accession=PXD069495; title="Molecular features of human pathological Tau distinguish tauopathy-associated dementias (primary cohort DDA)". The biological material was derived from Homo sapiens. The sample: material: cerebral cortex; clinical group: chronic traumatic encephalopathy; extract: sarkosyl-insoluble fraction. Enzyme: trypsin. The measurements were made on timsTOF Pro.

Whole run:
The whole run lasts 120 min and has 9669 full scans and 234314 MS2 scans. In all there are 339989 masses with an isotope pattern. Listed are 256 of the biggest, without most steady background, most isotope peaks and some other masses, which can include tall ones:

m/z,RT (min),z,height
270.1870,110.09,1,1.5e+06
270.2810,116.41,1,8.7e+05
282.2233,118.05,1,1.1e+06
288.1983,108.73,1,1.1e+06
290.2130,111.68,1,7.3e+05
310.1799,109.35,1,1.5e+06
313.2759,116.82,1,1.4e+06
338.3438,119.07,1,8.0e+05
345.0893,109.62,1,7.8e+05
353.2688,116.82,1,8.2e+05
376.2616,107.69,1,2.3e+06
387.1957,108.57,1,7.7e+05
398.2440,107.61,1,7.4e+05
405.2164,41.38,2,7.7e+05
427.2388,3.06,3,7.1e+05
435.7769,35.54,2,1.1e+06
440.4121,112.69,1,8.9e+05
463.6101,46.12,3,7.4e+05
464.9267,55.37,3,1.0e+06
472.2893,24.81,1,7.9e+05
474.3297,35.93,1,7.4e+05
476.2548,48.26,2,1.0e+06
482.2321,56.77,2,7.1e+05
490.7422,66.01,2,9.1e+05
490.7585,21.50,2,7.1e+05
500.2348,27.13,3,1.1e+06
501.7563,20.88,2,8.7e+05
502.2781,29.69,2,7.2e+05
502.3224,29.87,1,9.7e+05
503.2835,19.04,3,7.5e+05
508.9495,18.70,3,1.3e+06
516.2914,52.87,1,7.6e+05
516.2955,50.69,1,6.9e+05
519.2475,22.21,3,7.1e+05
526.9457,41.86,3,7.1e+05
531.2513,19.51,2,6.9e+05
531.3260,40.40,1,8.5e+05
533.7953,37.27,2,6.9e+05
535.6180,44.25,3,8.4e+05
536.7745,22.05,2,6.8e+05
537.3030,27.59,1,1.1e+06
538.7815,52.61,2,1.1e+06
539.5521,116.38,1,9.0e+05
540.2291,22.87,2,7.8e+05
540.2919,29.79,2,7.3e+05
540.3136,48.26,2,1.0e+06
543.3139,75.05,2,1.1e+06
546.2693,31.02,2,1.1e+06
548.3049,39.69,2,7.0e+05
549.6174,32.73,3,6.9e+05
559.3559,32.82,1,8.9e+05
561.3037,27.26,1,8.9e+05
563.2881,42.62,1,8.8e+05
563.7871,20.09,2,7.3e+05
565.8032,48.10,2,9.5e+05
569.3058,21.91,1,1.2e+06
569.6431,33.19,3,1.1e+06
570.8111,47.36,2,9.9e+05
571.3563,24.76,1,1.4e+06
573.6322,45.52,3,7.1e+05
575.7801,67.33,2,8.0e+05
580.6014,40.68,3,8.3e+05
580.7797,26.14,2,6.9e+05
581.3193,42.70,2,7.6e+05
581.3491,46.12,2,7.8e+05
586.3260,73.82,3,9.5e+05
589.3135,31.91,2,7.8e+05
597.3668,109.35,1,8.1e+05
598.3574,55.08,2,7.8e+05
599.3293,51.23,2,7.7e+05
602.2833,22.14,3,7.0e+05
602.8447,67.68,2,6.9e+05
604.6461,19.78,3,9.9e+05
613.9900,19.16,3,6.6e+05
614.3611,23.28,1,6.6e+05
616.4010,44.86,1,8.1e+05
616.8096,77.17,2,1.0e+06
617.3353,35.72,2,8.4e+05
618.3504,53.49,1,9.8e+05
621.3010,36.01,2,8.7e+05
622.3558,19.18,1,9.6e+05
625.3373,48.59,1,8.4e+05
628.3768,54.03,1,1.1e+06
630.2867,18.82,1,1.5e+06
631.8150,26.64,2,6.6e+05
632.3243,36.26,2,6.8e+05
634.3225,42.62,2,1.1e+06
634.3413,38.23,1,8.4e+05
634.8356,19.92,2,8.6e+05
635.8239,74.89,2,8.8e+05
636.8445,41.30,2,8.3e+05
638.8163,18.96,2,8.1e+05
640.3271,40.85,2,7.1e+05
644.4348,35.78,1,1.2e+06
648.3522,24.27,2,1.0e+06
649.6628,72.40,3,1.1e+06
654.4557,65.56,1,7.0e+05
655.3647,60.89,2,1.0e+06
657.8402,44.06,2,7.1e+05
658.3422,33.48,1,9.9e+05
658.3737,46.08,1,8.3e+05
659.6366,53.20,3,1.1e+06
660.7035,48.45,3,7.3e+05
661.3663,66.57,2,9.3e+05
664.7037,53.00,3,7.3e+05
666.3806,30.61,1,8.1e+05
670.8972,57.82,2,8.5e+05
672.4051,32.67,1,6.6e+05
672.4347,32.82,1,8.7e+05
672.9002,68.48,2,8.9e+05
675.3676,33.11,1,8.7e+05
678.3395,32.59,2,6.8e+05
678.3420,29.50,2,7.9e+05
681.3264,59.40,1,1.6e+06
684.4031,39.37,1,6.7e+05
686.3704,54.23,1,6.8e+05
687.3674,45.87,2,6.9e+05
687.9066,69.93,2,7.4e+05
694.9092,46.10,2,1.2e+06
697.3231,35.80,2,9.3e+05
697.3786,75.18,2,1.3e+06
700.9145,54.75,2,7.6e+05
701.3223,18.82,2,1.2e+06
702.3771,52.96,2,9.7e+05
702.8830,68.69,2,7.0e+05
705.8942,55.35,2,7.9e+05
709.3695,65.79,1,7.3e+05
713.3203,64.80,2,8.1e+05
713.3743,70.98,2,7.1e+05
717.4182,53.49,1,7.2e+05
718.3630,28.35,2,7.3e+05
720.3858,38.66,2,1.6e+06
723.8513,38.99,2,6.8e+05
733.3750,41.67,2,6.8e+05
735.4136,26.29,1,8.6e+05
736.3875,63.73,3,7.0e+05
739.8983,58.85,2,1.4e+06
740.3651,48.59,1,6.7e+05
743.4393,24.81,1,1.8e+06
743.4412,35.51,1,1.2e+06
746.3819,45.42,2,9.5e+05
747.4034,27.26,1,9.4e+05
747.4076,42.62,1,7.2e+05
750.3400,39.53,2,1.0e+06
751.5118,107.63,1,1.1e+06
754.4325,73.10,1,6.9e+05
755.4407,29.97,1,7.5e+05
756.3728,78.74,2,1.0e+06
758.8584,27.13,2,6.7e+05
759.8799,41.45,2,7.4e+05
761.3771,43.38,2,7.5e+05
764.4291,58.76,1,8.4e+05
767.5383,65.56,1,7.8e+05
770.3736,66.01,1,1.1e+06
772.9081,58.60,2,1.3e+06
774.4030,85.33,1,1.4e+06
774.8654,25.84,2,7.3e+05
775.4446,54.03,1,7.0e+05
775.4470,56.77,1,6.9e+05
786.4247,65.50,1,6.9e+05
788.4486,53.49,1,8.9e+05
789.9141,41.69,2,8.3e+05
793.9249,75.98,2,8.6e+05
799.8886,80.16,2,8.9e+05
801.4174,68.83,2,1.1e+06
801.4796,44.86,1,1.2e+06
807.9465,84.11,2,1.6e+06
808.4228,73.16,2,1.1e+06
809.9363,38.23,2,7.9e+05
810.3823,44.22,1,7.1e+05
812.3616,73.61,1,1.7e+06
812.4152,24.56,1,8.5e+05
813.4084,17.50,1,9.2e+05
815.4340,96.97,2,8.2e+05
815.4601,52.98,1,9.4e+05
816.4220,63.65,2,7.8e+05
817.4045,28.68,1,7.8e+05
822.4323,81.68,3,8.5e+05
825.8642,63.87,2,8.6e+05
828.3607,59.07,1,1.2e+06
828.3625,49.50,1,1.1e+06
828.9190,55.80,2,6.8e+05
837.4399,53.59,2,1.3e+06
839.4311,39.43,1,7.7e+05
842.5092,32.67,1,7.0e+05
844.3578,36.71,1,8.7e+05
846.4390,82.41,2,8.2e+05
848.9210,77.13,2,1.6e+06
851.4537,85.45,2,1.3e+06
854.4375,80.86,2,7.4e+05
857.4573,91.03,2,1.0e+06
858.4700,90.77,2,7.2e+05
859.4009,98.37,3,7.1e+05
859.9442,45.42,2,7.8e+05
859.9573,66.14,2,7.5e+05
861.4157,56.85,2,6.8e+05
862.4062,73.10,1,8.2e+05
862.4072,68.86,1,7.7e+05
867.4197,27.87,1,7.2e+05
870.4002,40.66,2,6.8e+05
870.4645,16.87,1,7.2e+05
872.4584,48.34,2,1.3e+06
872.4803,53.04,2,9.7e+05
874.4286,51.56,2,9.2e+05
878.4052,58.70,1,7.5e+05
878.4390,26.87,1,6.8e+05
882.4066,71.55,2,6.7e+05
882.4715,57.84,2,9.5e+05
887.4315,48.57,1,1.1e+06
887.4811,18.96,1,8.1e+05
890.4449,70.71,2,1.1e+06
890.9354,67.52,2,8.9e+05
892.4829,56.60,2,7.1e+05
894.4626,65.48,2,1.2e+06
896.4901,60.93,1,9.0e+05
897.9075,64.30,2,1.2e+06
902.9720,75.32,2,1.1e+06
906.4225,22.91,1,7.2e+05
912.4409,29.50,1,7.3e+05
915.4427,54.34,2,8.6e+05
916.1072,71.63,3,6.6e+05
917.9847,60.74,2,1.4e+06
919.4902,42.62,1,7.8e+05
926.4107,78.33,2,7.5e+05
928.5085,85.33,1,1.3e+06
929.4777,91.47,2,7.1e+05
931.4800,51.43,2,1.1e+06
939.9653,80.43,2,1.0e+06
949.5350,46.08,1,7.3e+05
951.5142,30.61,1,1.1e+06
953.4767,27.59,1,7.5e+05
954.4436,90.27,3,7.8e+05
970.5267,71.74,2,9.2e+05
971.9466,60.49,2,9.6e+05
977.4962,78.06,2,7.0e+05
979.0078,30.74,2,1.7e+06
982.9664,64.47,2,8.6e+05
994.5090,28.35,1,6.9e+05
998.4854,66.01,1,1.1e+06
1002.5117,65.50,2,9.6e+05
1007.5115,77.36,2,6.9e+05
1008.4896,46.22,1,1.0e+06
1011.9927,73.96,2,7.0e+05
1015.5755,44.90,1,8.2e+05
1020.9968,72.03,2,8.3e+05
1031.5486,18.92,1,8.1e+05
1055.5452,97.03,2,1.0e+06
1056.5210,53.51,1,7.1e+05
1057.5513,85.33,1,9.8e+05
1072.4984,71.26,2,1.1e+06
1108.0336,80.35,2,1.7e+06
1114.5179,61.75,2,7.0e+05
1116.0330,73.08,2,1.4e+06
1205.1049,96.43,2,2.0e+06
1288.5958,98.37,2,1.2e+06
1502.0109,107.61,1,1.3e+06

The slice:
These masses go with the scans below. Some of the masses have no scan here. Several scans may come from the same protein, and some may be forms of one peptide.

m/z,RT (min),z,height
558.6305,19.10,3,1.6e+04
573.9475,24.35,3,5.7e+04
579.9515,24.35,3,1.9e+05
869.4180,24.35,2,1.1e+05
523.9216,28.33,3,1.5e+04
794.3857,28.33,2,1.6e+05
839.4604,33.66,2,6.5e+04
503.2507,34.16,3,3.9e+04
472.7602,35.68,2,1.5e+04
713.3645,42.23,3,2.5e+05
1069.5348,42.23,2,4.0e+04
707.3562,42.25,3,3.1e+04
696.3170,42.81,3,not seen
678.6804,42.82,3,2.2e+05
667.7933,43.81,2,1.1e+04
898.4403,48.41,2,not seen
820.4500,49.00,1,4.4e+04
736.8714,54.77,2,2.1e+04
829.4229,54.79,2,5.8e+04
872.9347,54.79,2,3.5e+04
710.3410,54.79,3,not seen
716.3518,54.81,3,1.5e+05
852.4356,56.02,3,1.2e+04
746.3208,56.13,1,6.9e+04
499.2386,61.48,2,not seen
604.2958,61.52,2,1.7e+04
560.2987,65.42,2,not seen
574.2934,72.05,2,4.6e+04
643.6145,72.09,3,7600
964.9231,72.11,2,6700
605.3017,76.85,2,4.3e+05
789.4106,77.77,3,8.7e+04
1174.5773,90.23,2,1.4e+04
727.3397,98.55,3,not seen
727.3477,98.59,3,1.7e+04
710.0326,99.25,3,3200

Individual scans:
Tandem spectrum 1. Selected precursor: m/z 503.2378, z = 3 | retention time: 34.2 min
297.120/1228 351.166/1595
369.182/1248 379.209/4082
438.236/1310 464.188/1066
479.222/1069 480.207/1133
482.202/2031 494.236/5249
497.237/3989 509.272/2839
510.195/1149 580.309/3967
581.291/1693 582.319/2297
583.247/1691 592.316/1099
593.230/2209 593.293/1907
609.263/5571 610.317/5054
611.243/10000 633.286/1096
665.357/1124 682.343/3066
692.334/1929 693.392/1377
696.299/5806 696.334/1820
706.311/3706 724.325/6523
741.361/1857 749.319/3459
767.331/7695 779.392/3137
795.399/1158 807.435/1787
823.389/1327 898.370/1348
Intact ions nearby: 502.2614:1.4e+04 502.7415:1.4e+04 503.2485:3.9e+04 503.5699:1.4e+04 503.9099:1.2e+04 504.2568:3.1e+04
Top candidate: [Glu->pyro-Glu]-EKEQLMASDDFGR - likely, 70%; something else - unlikely, 30%
Peak labels: b3-H2O (351.166), b3 (369.182), y3 (379.209), b4-H2O (479.222), b4-NH3 (480.207), y4 (494.236), b4 (497.237), b5-H2O (592.316), b5-NH3 (593.293), y5 (609.263), b5 (610.317), y6 (696.299), b6 (741.361), y7-H2O (749.319), y7 (767.331), y8 (898.370)

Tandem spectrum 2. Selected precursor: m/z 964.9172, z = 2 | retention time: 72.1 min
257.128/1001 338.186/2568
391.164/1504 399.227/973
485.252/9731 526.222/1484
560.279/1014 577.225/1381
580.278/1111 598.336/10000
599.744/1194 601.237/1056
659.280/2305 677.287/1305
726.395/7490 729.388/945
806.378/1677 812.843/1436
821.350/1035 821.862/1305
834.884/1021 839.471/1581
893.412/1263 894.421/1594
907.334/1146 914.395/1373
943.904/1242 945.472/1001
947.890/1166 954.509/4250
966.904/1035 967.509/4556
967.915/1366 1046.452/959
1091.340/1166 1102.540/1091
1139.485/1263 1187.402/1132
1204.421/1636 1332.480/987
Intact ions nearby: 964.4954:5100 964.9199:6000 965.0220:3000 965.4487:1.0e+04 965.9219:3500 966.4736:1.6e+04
Top candidate: QQYEQC[Trioxidation]M[Oxidation]DLQLFYR - probable, 90%
Peak labels: b2 (257.128), y2 (338.186), y3 (485.252), y4 (598.336), b5-H2O (659.280), b5 (677.287), y5 (726.395), y6 (839.471), y7 (954.509)

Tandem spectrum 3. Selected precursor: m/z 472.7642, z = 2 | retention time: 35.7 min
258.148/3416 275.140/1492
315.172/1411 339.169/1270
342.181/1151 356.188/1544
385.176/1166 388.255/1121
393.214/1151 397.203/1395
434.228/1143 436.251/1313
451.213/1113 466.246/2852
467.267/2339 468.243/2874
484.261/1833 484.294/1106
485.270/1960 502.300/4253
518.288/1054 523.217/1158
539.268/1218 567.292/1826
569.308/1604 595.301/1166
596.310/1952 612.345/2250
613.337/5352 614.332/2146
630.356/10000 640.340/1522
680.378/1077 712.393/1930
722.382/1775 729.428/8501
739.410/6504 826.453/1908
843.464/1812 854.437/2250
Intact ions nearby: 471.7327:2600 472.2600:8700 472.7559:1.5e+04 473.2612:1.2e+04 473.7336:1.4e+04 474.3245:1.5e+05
Top candidate: TNVQNLQK - confident, 99%
Peak labels: y2-NH3 (258.148), b3 (315.172), y3 (388.255), y4-NH3 (485.270), y4 (502.300), y5-NH3 (613.337), y5 (630.356), y6-NH3 (712.393), y6 (729.428), y7-NH3 (826.453), y7 (843.464)

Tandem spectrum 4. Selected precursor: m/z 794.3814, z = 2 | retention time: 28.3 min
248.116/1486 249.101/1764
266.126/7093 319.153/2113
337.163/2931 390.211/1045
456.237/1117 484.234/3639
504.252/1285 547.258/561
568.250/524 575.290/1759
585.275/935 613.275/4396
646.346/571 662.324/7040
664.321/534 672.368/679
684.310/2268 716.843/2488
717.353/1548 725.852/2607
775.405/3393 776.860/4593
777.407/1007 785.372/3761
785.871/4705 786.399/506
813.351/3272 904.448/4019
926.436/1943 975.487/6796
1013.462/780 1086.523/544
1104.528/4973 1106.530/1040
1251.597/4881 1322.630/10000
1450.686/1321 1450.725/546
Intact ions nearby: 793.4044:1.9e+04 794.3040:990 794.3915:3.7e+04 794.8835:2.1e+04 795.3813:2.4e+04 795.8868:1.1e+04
Top candidate: HQAFEAELSANQSR - confident, 99%
Peak labels: b2-H2O (248.116), b2-NH3 (249.101), b2 (266.126), b3-H2O (319.153), b3 (337.163), y3 (390.211), a4 (456.237), b4 (484.234), y4 (504.252), y5 (575.290), a5 (585.275), b5 (613.275), y6 (662.324), b6 (684.310), y13-H2O++ (716.843), y13++ (725.852), y7 (775.405), precursor-H2O++ (785.372), precursor-NH3++ (785.871), b7 (813.351), y8 (904.448), b8 (926.436), y9 (975.487), b9 (1013.462), y10-H2O (1086.523), y10 (1104.528), y11 (1251.597), y12 (1322.630), y13 (1450.686)

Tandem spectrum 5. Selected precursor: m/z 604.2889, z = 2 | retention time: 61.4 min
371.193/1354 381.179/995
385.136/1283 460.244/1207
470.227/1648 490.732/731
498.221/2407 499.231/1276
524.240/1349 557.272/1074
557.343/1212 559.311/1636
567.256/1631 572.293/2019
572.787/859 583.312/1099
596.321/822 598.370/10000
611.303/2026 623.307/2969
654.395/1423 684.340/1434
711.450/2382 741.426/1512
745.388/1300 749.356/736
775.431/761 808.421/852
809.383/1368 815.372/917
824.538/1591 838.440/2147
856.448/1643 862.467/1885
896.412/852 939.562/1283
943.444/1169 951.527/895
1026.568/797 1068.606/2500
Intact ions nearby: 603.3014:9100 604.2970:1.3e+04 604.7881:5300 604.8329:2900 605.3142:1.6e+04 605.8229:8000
Top candidate: DLT[Dehydrated]SWVTEM[Oxidation]K - unlikely, 20%; D[Dehydrated]LTSWVTEM[Oxidation]K - unlikely, 20%; something else - possible, 60%
Positional isomers that this scan does not fully resolve.
Peak labels for the first candidate: b4-H2O (381.179), y4-CH4SO (460.244), y4 (524.240), y5-CH4SO (559.311), b5-H2O (567.256), y5 (623.307), b6 (684.340), y6-CH4SO (745.388), y6 (809.383), y7 (896.412)

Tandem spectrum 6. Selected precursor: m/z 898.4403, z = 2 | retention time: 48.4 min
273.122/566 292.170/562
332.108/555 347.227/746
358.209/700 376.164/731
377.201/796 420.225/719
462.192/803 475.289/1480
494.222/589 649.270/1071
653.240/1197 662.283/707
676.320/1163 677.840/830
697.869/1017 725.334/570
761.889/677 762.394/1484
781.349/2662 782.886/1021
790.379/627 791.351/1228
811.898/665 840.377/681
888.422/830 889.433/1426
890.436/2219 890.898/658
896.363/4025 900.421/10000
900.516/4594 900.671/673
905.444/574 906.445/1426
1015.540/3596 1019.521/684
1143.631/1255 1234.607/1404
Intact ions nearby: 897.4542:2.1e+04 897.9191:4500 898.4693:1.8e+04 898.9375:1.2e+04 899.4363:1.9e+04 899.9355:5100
Top candidate: ASDESYKDPTNIQLSK - probable, 90%
Peak labels: SDE internal (332.108), y3 (347.227), y4 (475.289), SYKD internal (494.222), b6 (653.240), b13++ (725.334), y13++ (761.889), b7 (781.349), precursor-H2O++ (889.433), b8 (896.363), y8 (900.516), y9 (1015.540), y10 (1143.631)

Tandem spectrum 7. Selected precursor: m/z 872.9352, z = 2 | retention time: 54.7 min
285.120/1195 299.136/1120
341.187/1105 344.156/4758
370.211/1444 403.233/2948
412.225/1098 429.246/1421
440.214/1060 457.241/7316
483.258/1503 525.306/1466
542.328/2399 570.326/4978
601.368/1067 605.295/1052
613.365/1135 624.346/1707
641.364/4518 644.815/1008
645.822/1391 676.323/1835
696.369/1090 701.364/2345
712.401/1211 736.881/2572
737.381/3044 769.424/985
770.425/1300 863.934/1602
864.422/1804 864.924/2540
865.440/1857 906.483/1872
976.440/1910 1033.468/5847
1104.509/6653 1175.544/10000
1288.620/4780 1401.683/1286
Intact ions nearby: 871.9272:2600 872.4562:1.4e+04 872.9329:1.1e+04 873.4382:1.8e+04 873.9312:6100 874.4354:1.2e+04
Top candidate: SGQALLAAGHYASDEVR - confident, 99%
Peak labels: b4 (344.156), GQAL internal (370.211), y3 (403.233), a5 (429.246), b5-NH3 (440.214), b5 (457.241), a6 (542.328), b6 (570.326), y5 (605.295), a7 (613.365), b7-NH3 (624.346), b7 (641.364), y12++ (644.815), y6 (676.323), y13++ (701.364), b8 (712.401), y14++ (736.881), y14++ isotope (737.381), b9 (769.424), precursor-H2O++ (863.934), precursor-NH3++ (864.422), precursor-NH3++ isotope (864.924), b10 (906.483), y8 (976.440), y9 (1033.468), y10 (1104.509), y11 (1175.544), y12 (1288.620)

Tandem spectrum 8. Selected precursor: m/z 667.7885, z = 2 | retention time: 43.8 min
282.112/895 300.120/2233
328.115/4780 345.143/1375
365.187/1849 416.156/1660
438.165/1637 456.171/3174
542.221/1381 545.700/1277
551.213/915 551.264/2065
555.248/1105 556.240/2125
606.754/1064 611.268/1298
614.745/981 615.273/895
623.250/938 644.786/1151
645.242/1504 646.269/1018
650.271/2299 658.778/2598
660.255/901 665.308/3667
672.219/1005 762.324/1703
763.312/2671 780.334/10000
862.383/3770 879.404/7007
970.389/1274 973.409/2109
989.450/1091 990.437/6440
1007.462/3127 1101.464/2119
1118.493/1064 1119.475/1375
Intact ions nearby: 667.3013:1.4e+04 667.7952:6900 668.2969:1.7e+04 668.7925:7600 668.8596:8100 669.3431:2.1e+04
Top candidate: DTE[Dehydrated]QVDNWMSK - unlikely, 35%; DT[Dehydrated]EQVDNWMSK - unlikely, 35%; D[Dehydrated]TEQVDNWMSK - unlikely, 20%
Positional isomers that this scan does not fully resolve.
Peak labels for the first candidate: a3 (300.120), b3 (328.115), y3 (365.187), DNW internal (416.156), b4-H2O (438.165), b4 (456.171), y4 (551.264), precursor-H2O++ (658.778), y5 (665.308), y6-H2O (762.324), y6-NH3 (763.312), y6 (780.334), y7-NH3 (862.383), y7 (879.404), b8 (970.389), y8-H2O (989.450), y8-NH3 (990.437), y8 (1007.462), y9-NH3 (1101.464), y9 (1118.493)

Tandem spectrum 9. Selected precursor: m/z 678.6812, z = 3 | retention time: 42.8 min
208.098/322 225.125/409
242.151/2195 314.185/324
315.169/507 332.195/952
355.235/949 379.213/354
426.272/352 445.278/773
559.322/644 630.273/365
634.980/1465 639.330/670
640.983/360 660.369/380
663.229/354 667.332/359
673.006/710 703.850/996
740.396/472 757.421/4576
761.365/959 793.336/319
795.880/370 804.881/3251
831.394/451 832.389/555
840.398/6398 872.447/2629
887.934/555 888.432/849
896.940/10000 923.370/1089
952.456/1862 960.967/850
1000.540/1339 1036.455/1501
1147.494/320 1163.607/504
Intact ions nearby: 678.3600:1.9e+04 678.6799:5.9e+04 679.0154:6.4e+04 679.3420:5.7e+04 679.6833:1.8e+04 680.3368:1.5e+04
Top candidate: LQIASDENYKDPTNLQGK - confident, 99%
Peak labels: b2-NH3 (225.125), b2 (242.151), y3-H2O (314.185), y3-NH3 (315.169), y3 (332.195), b3 (355.235), y7++ (379.213), b4 (426.272), y4 (445.278), y5 (559.322), y11++ (639.330), y17+++ (640.983), y6 (660.369), precursor-NH3+++ (673.006), y12++ (703.850), y7-NH3 (740.396), y7 (757.421), y13++ (761.365), y14-H2O++ (795.880), y14++ (804.881), y15-H2O++ (831.394), y15++ (840.398), y8 (872.447), y16-H2O++ (887.934), y16-NH3++ (888.432), y16++ (896.940), y17-NH3++ (952.456), y17++ (960.967), y9 (1000.540), y10 (1163.607)

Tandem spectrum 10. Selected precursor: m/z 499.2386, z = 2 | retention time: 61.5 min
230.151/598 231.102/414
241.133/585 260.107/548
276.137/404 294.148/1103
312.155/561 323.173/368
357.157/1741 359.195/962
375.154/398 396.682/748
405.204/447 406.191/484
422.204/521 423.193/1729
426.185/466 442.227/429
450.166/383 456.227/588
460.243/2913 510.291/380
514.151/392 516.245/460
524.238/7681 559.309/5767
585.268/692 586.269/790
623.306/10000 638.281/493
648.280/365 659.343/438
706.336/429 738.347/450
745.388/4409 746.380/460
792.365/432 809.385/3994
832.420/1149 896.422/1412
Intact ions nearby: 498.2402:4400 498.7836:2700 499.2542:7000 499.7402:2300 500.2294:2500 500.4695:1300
Top candidate: TSWVTEM[Oxidation]K - confident, 99%
Peak labels: y2-CH4SO (230.151), y2-H2O (276.137), y2 (294.148), y5++ (312.155), b3-H2O (357.157), y3-CH4SO (359.195), y6-NH3++ (396.682), y6++ (405.204), y3 (423.193), b4-H2O (456.227), y4-CH4SO (460.243), WVTE internal (516.245), y4 (524.238), y5-CH4SO (559.309), y5 (623.306), y6-CH4SO (745.388), y6-NH3 (792.365), y6 (809.385), y7-CH4SO (832.420), y7 (896.422)

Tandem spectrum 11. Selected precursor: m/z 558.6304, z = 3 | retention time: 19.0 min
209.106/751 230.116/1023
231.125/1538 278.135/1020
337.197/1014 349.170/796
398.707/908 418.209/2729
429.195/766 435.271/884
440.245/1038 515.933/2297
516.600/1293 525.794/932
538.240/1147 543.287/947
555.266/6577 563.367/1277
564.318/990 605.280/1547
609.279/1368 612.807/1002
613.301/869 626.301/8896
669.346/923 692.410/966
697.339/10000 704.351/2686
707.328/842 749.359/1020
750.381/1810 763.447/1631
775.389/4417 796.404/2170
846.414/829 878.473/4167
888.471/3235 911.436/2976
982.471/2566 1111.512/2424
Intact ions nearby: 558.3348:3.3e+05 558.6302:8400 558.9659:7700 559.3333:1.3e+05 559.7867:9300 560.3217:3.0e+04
Top candidate: KHALLEADVAAHQDR - confident, 99%
Peak labels: HA internal (209.106), y4++ (278.135), b3 (337.197), y6++ (349.170), y7++ (398.707), y3 (418.209), HALL internal (435.271), y14+++ (515.933), y4-NH3 (538.240), y4 (555.266), b5 (563.367), y5-NH3 (609.279), y11++ (612.807), y5 (626.301), y12++ (669.346), b6 (692.410), y6 (697.339), b14++ (750.381), b7 (763.447), y7 (796.404), b8 (878.473), y8 (911.436), y9 (982.471), y10 (1111.512)

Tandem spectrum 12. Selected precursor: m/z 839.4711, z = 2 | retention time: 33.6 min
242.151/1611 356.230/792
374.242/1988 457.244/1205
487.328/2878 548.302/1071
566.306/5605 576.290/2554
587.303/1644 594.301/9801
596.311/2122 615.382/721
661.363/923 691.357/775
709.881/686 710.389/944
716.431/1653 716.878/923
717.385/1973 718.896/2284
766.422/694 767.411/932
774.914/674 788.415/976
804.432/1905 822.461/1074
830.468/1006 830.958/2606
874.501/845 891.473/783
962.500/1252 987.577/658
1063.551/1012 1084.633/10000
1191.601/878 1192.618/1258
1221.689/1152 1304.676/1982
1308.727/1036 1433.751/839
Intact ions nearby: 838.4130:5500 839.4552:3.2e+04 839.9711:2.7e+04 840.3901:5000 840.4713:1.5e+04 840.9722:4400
Top candidate: LQQSHPLSATQIQVK - confident, 99%
Peak labels: b2 (242.151), y3-H2O (356.230), y3 (374.242), b4 (457.244), y4 (487.328), a5 (566.306), b5-H2O (576.290), b11-H2O++ (587.303), b5 (594.301), b11++ (596.311), y5 (615.382), b6 (691.357), y13-H2O++ (709.881), y13-NH3++ (710.389), y6 (716.431), b13++ (716.878), y13++ (718.896), b14++ (766.422), b7 (804.432), precursor-H2O++ (830.468), precursor-NH3++ (830.958), y8 (874.501), b8 (891.473), b9 (962.500), y9 (987.577), b10 (1063.551), y10 (1084.633), b11 (1191.601), y11 (1221.689), b12 (1304.676), y12 (1308.727)

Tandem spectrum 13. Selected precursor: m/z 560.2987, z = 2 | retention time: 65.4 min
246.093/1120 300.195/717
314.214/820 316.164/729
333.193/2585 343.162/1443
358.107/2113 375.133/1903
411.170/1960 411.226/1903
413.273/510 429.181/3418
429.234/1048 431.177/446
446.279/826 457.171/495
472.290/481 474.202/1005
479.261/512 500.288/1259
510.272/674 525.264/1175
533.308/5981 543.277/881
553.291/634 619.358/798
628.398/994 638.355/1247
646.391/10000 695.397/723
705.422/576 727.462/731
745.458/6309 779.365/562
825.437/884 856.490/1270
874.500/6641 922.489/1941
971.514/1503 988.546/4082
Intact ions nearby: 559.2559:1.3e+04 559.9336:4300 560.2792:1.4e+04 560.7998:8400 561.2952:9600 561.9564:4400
Top candidate: MNEVISLWK - confident, 99%
Peak labels: b2 (246.093), y2-NH3 (316.164), y2 (333.193), NEV internal (343.162), b3-NH3 (358.107), b3 (375.133), VISL internal (413.273), y7-NH3++ (429.234), y3 (446.279), b4-NH3 (457.171), b4 (474.202), ISLW internal (500.288), y4 (533.308), y5 (646.391), y6-H2O (727.462), y6 (745.458), y7-H2O (856.490), y7 (874.500), y8-NH3 (971.514), y8 (988.546)

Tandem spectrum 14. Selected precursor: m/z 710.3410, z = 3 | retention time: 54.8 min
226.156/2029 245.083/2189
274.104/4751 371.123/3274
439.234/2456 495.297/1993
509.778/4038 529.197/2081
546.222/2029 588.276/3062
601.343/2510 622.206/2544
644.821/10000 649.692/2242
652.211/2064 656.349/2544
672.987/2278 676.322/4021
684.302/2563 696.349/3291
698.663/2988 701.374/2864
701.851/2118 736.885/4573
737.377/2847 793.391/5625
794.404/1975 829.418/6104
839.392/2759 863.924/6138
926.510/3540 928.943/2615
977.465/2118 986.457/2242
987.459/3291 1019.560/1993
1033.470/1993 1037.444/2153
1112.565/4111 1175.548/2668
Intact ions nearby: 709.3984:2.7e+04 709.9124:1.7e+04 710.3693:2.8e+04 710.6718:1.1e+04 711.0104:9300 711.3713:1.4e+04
Compared with scan 7, this peptide measures about 384.15 Da heavier. Shared peaks include scan 7's y6, y9, y11, y12++ and y14++.
Top candidate: SADES[Dehydrated]GQALLAAGHYASDEVR - probable, 85%; something else - unlikely, 15%
Peak labels: b3 (274.104), DES[Dehydrated]G internal (371.123), b6 (529.197), y11++ (588.276), y12++ (644.821), y6 (676.322), y14++ (736.885), y16++ (829.418), y7 (839.392), y17++ (863.924), y19-NH3++ (977.465), y9 (1033.470), y11 (1175.548)

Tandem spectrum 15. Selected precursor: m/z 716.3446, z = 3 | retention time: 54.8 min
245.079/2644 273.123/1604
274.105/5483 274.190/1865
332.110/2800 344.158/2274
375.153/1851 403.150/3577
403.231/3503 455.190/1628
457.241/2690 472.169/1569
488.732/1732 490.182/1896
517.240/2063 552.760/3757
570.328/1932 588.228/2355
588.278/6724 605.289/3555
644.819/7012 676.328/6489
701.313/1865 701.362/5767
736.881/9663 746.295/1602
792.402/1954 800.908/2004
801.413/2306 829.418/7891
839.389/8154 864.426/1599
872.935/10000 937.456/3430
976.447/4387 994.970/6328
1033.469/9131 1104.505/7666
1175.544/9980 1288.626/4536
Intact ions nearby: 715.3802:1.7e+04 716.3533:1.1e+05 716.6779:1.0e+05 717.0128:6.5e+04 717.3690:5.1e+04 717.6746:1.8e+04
Compared with scan 14, the neutral mass is about 18.01 Da heavier. Shared peaks include that scan's y6, y7, y9, y11, y11++, y12++, y14++ and y16++. Moved by the same mass, divided by the ion's charge: scan 14's y17++ to 872.935.
Top candidate: SADESGQALLAAGHYASDEVR - confident, 99%
Peak labels: DE internal (245.079), b3 (274.105), y2 (274.190), DES internal (332.110), SGQA internal (344.158), a4 (375.153), b4 (403.150), y3 (403.231), b5-H2O (472.169), y8++ (488.732), b5 (490.182), y9++ (517.240), y10++ (552.760), y11++ (588.278), y5 (605.289), y12++ (644.819), y6 (676.328), y13++ (701.362), y14++ (736.881), b8 (746.295), y15-NH3++ (792.402), y15++ (800.908), y15++ isotope (801.413), y16++ (829.418), y7 (839.389), y17-NH3++ (864.426), y17++ (872.935), y18++ (937.456), y8 (976.447), y19++ (994.970), y9 (1033.469), y10 (1104.505), y11 (1175.544), y12 (1288.626)

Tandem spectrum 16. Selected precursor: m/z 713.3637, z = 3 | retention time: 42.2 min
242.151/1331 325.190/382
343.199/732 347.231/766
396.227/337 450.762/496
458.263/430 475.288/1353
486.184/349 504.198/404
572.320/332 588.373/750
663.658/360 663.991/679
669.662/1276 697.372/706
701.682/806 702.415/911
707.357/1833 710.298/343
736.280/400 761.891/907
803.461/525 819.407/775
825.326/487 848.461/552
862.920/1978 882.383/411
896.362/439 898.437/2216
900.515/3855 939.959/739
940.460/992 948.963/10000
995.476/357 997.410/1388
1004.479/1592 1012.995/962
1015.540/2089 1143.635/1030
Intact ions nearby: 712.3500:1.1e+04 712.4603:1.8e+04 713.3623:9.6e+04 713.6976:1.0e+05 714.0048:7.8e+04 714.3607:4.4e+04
Compared with scan 6, the neutral mass is about 342.20 Da heavier. Recurring here: scan 6's y3, y4, y8, y9, y10 and y13++.
Top candidate: LQTASDESYKDPTNIQLSK - confident, 99%
Peak labels: b2 (242.151), b3-H2O (325.190), b3 (343.199), y3 (347.231), b4-H2O (396.227), y8++ (450.762), y4-NH3 (458.263), y4 (475.288), y10++ (572.320), y5 (588.373), y12++ (697.372), y6 (702.415), precursor-H2O+++ (707.357), y13++ (761.891), y7 (803.461), y14++ (819.407), y15++ (862.920), y16++ (898.437), y8 (900.515), y17-H2O++ (939.959), y17-NH3++ (940.460), y17++ (948.963), y18-NH3++ (1004.479), y18++ (1012.995), y9 (1015.540), y10 (1143.635)

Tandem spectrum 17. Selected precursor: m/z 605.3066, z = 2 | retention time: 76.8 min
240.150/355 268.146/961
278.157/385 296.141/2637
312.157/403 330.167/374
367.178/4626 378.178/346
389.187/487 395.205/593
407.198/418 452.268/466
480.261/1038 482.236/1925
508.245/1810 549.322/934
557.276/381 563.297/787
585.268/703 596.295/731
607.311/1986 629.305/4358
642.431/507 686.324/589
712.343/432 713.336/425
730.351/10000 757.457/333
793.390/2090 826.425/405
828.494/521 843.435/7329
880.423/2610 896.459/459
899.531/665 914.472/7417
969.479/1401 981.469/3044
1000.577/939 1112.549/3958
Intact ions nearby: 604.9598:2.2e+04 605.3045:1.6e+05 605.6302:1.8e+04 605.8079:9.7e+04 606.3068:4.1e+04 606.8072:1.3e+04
Top candidate: DLTSWVTEMK - probable, 90%
Peak labels: y2 (278.157), b3-H2O (312.157), b3 (330.167), y3-H2O (389.187), y3 (407.198), y8-H2O++ (482.236), y4 (508.245), b5-H2O (585.268), precursor-H2O++ (596.295), y5 (607.311), y6 (793.390), y7 (880.423), y8 (981.469)

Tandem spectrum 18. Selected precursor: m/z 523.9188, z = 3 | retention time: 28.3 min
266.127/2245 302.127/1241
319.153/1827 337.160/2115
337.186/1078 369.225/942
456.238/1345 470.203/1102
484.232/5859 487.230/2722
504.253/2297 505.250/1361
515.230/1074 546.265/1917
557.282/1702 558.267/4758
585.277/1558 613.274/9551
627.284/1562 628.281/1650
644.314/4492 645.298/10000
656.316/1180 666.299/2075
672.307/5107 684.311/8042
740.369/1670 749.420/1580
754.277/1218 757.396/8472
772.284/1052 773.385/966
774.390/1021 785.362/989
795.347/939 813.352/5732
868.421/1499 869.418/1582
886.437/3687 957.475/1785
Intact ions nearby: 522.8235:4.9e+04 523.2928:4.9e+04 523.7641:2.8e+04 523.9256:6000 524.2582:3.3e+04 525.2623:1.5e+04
Against scan 4, this peptide measures about 18.01 Da lighter. Shared peaks include scan 4's b2, b3, b4, b5, b6, b7 and y4. Shifted by that mass: that scan's y6 to 644.314, y7 to 757.396, y8 to 886.437, y9 to 957.475.
Top candidate: HQAFEAELS[Dehydrated]ANQSR - likely, 70%; something else - unlikely, 30%
Peak labels: b2 (266.127), b3-H2O (319.153), b3 (337.160), a4 (456.238), b4 (484.232), y4-NH3 (487.230), y4 (504.253), y5-H2O (557.282), y5-NH3 (558.267), a5 (585.277), b5 (613.274), y6-NH3 (627.284), y6 (644.314), a6 (656.316), b6-H2O (666.299), b6 (684.311), y7-NH3 (740.369), y7 (757.396), a7 (785.362), b7-H2O (795.347), b7 (813.352), y8-H2O (868.421), y8-NH3 (869.418), y8 (886.437), y9 (957.475)

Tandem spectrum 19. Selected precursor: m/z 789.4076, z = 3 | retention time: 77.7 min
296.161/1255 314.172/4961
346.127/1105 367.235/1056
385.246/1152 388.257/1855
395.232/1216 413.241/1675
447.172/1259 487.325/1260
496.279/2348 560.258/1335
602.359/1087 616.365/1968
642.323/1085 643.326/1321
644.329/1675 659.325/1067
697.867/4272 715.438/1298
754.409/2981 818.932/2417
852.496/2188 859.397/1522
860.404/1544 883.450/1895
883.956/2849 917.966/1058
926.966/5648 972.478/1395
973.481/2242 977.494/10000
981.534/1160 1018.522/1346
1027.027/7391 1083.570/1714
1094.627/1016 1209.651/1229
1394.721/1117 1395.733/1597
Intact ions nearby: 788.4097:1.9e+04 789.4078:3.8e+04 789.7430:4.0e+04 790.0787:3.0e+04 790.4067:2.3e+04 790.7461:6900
Top candidate: EAIVTSEELGQDLEHVEVLQK - confident, 99%
Peak labels: b3-H2O (296.161), b3 (314.172), SEE internal (346.127), a4 (385.246), y3 (388.257), b4-H2O (395.232), b4 (413.241), TSEE internal (447.172), y4 (487.325), b5-H2O (496.279), y5 (616.365), y12++ (697.867), y6 (715.438), y13++ (754.409), y14++ (818.932), y7 (852.496), b8 (859.397), b8 isotope (860.404), y15++ (883.450), y15++ isotope (883.956), y16-H2O++ (917.966), y16++ (926.966), b9 (972.478), y17++ (977.494), y8 (981.534), y18-NH3++ (1018.522), y18++ (1027.027), y19++ (1083.570), y9 (1094.627), y10 (1209.651), y12 (1394.721), y12 isotope (1395.733)

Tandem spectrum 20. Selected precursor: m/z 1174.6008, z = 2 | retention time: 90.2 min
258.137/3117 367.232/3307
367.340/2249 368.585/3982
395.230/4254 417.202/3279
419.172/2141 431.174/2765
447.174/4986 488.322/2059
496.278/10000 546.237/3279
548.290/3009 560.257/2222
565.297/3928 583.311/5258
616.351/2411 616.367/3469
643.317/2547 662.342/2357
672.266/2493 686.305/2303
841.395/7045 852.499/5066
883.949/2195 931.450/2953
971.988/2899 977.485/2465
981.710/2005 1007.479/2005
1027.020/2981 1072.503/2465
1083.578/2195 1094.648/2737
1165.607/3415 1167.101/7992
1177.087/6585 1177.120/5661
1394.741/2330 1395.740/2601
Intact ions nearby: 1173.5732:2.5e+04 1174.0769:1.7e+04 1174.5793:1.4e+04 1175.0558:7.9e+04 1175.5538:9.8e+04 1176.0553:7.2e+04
Against scan 19, this peptide measures about 18.01 Da lighter. Recurring here: that scan's y5, y7, y12, y17++, y18++ and y19++. Moved by the same mass: that scan's b4 to 395.230, b8 to 841.395.
Top candidate: [Glu->pyro-Glu]-EAIVTSEELGQDLEHVEVLQK - likely, 75%; something else - unlikely, 25%
Peak labels: a4 (367.232), b4 (395.230), VTSE internal (417.202), TSEE internal (447.174), b5 (496.278), b6-H2O (565.297), b6 (583.311), y5 (616.367), b8 (841.395), y7 (852.499), b17++ (931.450), b18-H2O++ (971.988), y17++ (977.485), y18++ (1027.020), y19++ (1083.578), precursor-H2O++ (1165.607), y12 (1394.741), y12 isotope (1395.740)

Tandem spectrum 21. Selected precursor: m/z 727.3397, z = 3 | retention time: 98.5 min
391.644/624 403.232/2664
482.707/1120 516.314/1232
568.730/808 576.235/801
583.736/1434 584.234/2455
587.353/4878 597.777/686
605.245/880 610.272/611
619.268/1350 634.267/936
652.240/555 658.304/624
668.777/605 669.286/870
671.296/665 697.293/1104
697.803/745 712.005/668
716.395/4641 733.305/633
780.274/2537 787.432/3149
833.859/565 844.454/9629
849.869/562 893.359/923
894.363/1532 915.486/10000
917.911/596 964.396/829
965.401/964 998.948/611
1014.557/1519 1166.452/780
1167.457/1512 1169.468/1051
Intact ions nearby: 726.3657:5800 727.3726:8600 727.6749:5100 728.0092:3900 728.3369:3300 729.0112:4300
Top candidate: ALINADELASDVAGAEALLDR with an iron(III) ion in place of three protons (+52.911 Da); the site is not settled - probable, 90%
Peak labels: y3 (403.232), y4 (516.314), y5 (587.353), y6 (716.395), b7 (780.274), y7 (787.432), y8 (844.454), b8 (893.359), y9 (915.486), b9 (964.396), b9 isotope (965.401), y10 (1014.557), b11 (1166.452)

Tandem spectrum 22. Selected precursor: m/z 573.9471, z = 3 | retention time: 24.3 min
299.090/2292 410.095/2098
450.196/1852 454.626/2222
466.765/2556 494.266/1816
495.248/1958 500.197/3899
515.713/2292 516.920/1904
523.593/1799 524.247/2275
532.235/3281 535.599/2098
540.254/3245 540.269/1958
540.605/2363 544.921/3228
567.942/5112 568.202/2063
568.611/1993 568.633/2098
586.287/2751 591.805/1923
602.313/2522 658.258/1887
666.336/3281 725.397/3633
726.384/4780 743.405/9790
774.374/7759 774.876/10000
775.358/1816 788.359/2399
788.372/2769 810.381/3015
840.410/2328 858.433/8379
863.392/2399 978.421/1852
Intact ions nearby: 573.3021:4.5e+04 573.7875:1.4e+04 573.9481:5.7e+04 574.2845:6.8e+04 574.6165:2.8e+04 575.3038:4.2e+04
Top candidate: no confident match

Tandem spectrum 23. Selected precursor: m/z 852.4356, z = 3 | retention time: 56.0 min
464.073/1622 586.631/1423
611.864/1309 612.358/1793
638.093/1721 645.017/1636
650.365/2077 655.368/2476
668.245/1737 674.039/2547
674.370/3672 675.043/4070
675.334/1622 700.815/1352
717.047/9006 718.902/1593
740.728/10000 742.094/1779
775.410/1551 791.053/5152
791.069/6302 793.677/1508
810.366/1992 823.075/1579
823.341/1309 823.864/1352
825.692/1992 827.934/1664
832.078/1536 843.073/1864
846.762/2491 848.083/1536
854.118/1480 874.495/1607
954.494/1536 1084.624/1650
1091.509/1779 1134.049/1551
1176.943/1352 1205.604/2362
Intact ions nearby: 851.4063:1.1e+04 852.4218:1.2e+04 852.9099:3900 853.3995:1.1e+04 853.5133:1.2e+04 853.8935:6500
Top candidate: ALC[Trioxidation]AEADRLQQSHPLSATQIQVK - unlikely, 30%; something else - likely, 70%
Peak labels: y13++ (718.902), y20+++ (740.728), precursor-NH3+++ (846.762), y8 (874.495), y10 (1084.624)

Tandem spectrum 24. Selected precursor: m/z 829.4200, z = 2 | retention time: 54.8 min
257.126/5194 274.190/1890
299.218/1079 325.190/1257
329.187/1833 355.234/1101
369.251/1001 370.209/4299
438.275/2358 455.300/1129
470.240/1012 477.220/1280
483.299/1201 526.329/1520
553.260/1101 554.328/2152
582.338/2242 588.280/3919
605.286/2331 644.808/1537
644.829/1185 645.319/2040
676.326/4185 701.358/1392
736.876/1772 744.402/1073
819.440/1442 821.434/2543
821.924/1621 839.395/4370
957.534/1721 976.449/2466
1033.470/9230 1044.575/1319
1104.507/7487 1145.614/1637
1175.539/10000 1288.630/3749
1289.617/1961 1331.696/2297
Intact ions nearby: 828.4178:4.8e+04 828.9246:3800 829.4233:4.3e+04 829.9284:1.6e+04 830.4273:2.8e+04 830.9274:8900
Compared with scan 7, this peptide measures about 87.03 Da lighter. The two peak together, so the shorter may have broken off the longer in the ion source. The peaks in common include scan 7's y8, y9, y10, y11, y12, y12++, y13++ and y14++. Moved by the same mass: scan 7's b4 to 257.126 (b3 here), b5 to 370.209 (b4 here), b6 to 483.299 (b5 here), b7 to 554.328 (b6 here), b10 to 819.440 (b9 here).
Top candidate: GQALLAAGHYASDEVR - confident, 99%
Peak labels: b3 (257.126), y2 (274.190), ALLA internal (369.251), b4 (370.209), a5 (455.300), b5 (483.299), b6 (554.328), y11++ (588.280), y5 (605.286), y12++ (644.808), y6 (676.326), y13++ (701.358), y14++ (736.876), b9 (819.440), y7 (839.395), y8 (976.449), y9 (1033.470), y10 (1104.507), y11 (1175.539), y12 (1288.630)

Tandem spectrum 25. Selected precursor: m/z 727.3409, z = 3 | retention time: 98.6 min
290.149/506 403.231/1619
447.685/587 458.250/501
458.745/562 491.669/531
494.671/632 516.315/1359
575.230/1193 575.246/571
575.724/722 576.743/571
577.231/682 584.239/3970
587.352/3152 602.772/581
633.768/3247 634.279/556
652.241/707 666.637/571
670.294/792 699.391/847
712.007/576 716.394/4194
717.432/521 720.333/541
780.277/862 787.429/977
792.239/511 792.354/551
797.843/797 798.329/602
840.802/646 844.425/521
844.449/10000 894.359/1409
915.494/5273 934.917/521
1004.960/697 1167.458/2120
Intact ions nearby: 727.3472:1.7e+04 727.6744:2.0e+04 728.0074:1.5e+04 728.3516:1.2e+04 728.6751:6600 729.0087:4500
Top candidate: ALINADELASDVAGAEALLDR with an iron(III) ion in place of three protons (+52.911 Da) (unlocalised) - possible, 40%; something else - possible, 60%
Peak labels: y2 (290.149), y3 (403.231), y9++ (458.250), y4 (516.315), y5 (587.352), y6 (716.394), b7 (780.277), y7 (787.429), y8 (844.449), y9 (915.494)

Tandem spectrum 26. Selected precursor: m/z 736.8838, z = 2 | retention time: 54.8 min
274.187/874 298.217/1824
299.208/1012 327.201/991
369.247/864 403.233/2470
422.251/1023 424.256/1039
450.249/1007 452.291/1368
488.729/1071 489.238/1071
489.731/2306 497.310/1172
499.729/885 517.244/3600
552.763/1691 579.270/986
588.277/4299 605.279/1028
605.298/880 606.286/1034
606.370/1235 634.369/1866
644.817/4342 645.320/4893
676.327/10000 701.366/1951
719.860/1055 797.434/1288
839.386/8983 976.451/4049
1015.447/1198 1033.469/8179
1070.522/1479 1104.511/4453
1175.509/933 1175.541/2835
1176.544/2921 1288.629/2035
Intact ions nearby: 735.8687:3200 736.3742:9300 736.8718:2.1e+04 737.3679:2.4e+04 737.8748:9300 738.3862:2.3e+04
Against scan 24, this peptide measures about 185.07 Da lighter. The two peak together, so the shorter may have broken off the longer in the ion source. The peaks in common include that scan's y8, y9, y10, y11, y11++, y12, y12++ and y13++. Moved by the same mass: scan 24's b6 to 369.247 (b4 here), b9 to 634.369 (b7 here).
Top candidate: ALLAAGHYASDEVR - confident, 99%
Peak labels: y2 (274.187), b3 (298.217), b4 (369.247), y3 (403.233), y8++ (488.729), b6 (497.310), y9++ (517.244), y10++ (552.763), y11-H2O++ (579.270), y11++ (588.277), y5 (605.298), a7 (606.370), b7 (634.369), y12++ (644.817), y12++ isotope (645.320), y6 (676.327), y13++ (701.366), b8 (797.434), y7 (839.386), y8 (976.451), y9-H2O (1015.447), y9 (1033.469), b11 (1070.522), y10 (1104.511), y11 (1175.541), y11 isotope (1176.544), y12 (1288.629)

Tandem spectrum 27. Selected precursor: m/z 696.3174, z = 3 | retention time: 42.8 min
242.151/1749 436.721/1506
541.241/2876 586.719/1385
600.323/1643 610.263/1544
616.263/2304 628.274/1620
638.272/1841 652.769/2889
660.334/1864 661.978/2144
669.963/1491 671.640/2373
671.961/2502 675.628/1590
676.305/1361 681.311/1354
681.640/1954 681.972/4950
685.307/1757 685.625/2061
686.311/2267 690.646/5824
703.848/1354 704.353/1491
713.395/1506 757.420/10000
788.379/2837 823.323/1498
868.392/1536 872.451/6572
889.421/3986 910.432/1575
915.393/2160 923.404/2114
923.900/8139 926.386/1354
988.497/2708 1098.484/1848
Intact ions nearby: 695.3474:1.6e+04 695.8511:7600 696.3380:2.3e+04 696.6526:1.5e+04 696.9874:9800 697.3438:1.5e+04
Top candidate: LQIASDENYKDPTNLQGK with an iron(III) ion in place of three protons (+52.911 Da); the site is not settled - possible, 40%; something else - possible, 60%
Peak labels: b2 (242.151), y8++ (436.721), precursor-NH3+++ (690.646), y12++ (703.848), y12++ isotope (704.353), y7 (757.420), y8 (872.451), y16++ (923.404)

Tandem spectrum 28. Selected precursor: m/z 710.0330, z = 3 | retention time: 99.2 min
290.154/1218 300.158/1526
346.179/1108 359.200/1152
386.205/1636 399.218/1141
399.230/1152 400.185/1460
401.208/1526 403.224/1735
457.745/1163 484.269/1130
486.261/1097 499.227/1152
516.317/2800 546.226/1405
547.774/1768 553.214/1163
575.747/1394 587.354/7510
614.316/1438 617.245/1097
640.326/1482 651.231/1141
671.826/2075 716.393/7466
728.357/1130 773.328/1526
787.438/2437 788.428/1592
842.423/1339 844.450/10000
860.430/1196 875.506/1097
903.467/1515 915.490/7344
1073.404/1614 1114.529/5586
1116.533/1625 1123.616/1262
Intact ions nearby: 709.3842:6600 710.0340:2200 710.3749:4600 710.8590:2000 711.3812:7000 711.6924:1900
Against scan 21, the neutral mass is about 51.92 Da lighter. Shared peaks include scan 21's y3, y4, y5, y6, y7, y8 and y9. Shifted by that mass: that scan's b7 to 728.357, b11 to 1114.529.
Top candidate: ALIN[Deamidated]ADELASDVAGAEALLDR - probable, 90%
Peak labels: IN[Deamidated]A internal (300.158), y3-NH3 (386.205), y3 (403.224), b5 (484.269), y4 (516.317), y5 (587.354), y6 (716.393), b7 (728.357), y7 (787.438), y8 (844.450), y9 (915.490), b11 (1114.529)

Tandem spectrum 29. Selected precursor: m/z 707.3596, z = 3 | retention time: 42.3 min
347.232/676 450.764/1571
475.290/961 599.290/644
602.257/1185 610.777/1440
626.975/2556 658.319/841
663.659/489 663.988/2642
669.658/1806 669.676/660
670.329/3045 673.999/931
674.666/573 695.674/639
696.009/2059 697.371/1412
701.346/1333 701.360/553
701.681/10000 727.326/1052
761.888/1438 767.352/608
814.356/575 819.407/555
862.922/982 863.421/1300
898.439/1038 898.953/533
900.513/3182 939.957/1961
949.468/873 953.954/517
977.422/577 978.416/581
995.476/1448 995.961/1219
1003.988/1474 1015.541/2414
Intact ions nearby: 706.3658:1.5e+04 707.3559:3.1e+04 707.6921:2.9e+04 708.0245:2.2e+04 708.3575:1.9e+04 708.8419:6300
Relative to scan 16, this peptide measures about 18.01 Da lighter. Recurring here: that scan's y8, y8++, y9, y12++, y13++, y14++, y15++ and y16++. Shifted by that mass, divided by the ion's charge: scan 16's y17++ to 939.957, y18++ to 1003.988.
Top candidate: LQT[Dehydrated]ASDESYKDPTNIQLSK - probable, 90%
Peak labels: y3 (347.232), y8++ (450.764), y4 (475.290), b11-NH3++ (602.257), b11++ (610.777), y17+++ (626.975), y18+++ (669.658), y12++ (697.371), precursor-H2O+++ (701.346), precursor-NH3+++ (701.681), b7 (727.326), y13++ (761.888), b8 (814.356), y14++ (819.407), y15++ (862.922), y15++ isotope (863.421), y16++ (898.439), y8 (900.513), y17++ (939.957), b9 (977.422), y18-NH3++ (995.476), y18++ (1003.988), y9 (1015.541)

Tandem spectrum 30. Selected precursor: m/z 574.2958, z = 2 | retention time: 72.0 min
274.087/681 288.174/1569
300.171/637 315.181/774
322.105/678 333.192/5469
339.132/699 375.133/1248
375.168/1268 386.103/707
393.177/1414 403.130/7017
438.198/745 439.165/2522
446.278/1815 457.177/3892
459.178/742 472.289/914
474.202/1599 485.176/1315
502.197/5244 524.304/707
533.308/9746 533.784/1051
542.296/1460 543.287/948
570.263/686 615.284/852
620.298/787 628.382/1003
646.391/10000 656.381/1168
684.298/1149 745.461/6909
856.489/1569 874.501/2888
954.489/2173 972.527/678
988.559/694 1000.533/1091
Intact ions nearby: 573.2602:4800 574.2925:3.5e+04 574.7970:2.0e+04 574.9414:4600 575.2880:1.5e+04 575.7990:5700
Relative to scan 13, the neutral mass is about 27.99 Da heavier. The peaks in common include that scan's y2, y3, y4, y5, y6, y7 and y8. Shifted by that mass: that scan's b2 to 274.087, b3 to 403.130, b4 to 502.197.
Top candidate: [Formyl]-MNEVISLWK - probable, 90%
Peak labels: b2 (274.087), LW internal (300.171), y2-H2O (315.181), y2 (333.192), a3 (375.133), b3-NH3 (386.103), b3 (403.130), y3 (446.278), a4 (474.202), b4-NH3 (485.176), b4 (502.197), y4 (533.308), b5 (615.284), y5-H2O (628.382), y5 (646.391), b6-H2O (684.298), y6 (745.461), y7-H2O (856.489), y7 (874.501), y8 (988.559)

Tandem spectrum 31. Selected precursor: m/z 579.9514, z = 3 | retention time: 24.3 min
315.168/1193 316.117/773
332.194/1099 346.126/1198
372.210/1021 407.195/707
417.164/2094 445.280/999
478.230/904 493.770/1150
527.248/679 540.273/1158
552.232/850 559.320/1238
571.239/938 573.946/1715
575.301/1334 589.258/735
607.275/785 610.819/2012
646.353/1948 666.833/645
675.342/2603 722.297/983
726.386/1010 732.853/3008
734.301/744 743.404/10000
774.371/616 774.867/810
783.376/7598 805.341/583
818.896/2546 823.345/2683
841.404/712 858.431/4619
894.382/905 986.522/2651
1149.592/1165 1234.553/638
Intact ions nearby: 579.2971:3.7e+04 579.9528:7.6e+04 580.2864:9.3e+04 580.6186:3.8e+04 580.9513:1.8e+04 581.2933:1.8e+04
Top candidate: TATDEAYKDPSNLQGK - confident, 99%
Peak labels: y3-NH3 (315.168), DEA internal (316.117), y3 (332.194), TDE internal (346.126), y7++ (372.210), YKD internal (407.195), ATDE internal (417.164), y4 (445.280), AYKD internal (478.230), y9++ (493.770), y5 (559.320), b6-H2O (571.239), precursor-H2O+++ (573.946), y10++ (575.301), y11++ (610.819), y6 (646.353), y12-NH3++ (666.833), y12++ (675.342), y7-NH3 (726.386), y13++ (732.853), b7-H2O (734.301), y7 (743.404), y14-H2O++ (774.371), y14-NH3++ (774.867), y14++ (783.376), y15++ (818.896), y8-NH3 (841.404), y8 (858.431), y9 (986.522), y10 (1149.592)

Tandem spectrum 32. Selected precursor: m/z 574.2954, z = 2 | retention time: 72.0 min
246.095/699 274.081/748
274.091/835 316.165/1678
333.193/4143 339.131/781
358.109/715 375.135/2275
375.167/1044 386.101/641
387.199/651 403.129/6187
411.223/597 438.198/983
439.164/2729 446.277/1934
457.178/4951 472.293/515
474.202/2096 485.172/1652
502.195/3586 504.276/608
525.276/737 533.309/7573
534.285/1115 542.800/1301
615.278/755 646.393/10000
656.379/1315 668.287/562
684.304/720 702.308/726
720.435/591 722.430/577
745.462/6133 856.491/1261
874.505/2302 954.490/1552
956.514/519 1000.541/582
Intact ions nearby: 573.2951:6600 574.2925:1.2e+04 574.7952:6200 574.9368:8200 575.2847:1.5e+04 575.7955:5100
Same precursor as scan 30 and at about the same time. Shared peaks include scan 30's b4, b5, y2, y3, y4, y5, y6 and y7.
Top candidate: [Formyl]-MNEVISLWK - probable, 85%; something else - unlikely, 15%
Peak labels: y2-NH3 (316.165), y2 (333.193), a3 (375.135), b3-NH3 (386.101), b3 (403.129), y3 (446.277), a4 (474.202), b4-NH3 (485.172), b4 (502.195), y4 (533.309), b5 (615.278), y5 (646.393), b6-H2O (684.304), b6 (702.308), y6 (745.462), y7-H2O (856.491), y7 (874.505)

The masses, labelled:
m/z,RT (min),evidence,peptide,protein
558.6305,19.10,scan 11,KHALLEADVAAHQDR,SPTAN1
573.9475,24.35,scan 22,unassigned,-
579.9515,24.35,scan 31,TATDEAYKDPSNLQGK,SPTAN1
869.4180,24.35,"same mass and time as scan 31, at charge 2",TATDEAYKDPSNLQGK,SPTAN1
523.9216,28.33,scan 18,HQAFEAELS[Dehydrated]ANQSR (uncertain),"SPTAN1, if the peptide is right"
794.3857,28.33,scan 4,HQAFEAELSANQSR,SPTAN1
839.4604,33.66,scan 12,LQQSHPLSATQIQVK,SPTAN1
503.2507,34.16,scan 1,[Glu->pyro-Glu]-EKEQLMASDDFGR (uncertain),"SPTAN1, if the peptide is right"
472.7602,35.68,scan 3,TNVQNLQK,SPTAN1
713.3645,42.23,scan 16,LQTASDESYKDPTNIQLSK,a variant or close relative of SPTAN1
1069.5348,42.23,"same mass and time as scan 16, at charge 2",LQTASDESYKDPTNIQLSK,a variant or close relative of SPTAN1
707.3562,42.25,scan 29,LQT[Dehydrated]ASDESYKDPTNIQLSK,a variant or close relative of SPTAN1
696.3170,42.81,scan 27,"LQIASDENYKDPTNLQGK, carrying an iron(III) ion in place of three protons (+52.911 Da) at an undetermined site (only a guess)","SPTAN1, if the peptide is right"
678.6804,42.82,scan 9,LQIASDENYKDPTNLQGK,SPTAN1
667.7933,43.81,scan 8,DTE[Dehydrated]QVDNWMSK (site uncertain),SPTAN1
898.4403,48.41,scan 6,ASDESYKDPTNIQLSK,a variant or close relative of SPTAN1
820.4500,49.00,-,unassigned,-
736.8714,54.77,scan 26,ALLAAGHYASDEVR,SPTAN1
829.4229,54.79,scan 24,GQALLAAGHYASDEVR,SPTAN1
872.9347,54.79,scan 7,SGQALLAAGHYASDEVR,SPTAN1
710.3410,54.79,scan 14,SADES[Dehydrated]GQALLAAGHYASDEVR,SPTAN1
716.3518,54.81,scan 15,SADESGQALLAAGHYASDEVR,SPTAN1
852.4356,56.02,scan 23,ALC[Trioxidation]AEADRLQQSHPLSATQIQVK (only a guess),"SPTAN1, if the peptide is right"
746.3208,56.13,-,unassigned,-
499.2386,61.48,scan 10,TSWVTEM[Oxidation]K,SPTAN1
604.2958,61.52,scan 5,DLT[Dehydrated]SWVTEM[Oxidation]K (only a guess),"SPTAN1, if the peptide is right"
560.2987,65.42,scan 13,MNEVISLWK,SPTAN1
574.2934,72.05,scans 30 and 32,[Formyl]-MNEVISLWK,SPTAN1
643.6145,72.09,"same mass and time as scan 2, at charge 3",QQYEQC[Trioxidation]M[Oxidation]DLQLFYR,SPTAN1
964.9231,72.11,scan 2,QQYEQC[Trioxidation]M[Oxidation]DLQLFYR,SPTAN1
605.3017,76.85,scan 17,DLTSWVTEMK,SPTAN1
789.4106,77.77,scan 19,EAIVTSEELGQDLEHVEVLQK,SPTAN1
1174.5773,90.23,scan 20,[Glu->pyro-Glu]-EAIVTSEELGQDLEHVEVLQK (uncertain),"SPTAN1, if the peptide is right"
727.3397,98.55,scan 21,"ALINADELASDVAGAEALLDR, carrying an iron(III) ion in place of three protons (+52.911 Da) at an undetermined site",SPTAN1
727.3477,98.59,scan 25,"ALINADELASDVAGAEALLDR plus an iron(III) ion in place of three protons (+52.911 Da), site not determined (only a guess)","SPTAN1, if the peptide is right"
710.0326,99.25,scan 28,ALIN[Deamidated]ADELASDVAGAEALLDR,SPTAN1

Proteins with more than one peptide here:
- Scans 2, 3, 4, 6, 7, 8, 9, 10, 11, 12, 13, 14, 15, 16, 17, 19, 21, 24, 26, 28, 29, 30, 31 and 32: 19 peptides of Spectrin alpha chain, non-erythrocytic 1 (SPTAN1, Q13813) or of its close relatives. Scans 1, 5, 18, 20, 23, 25 and 27 may belong here too.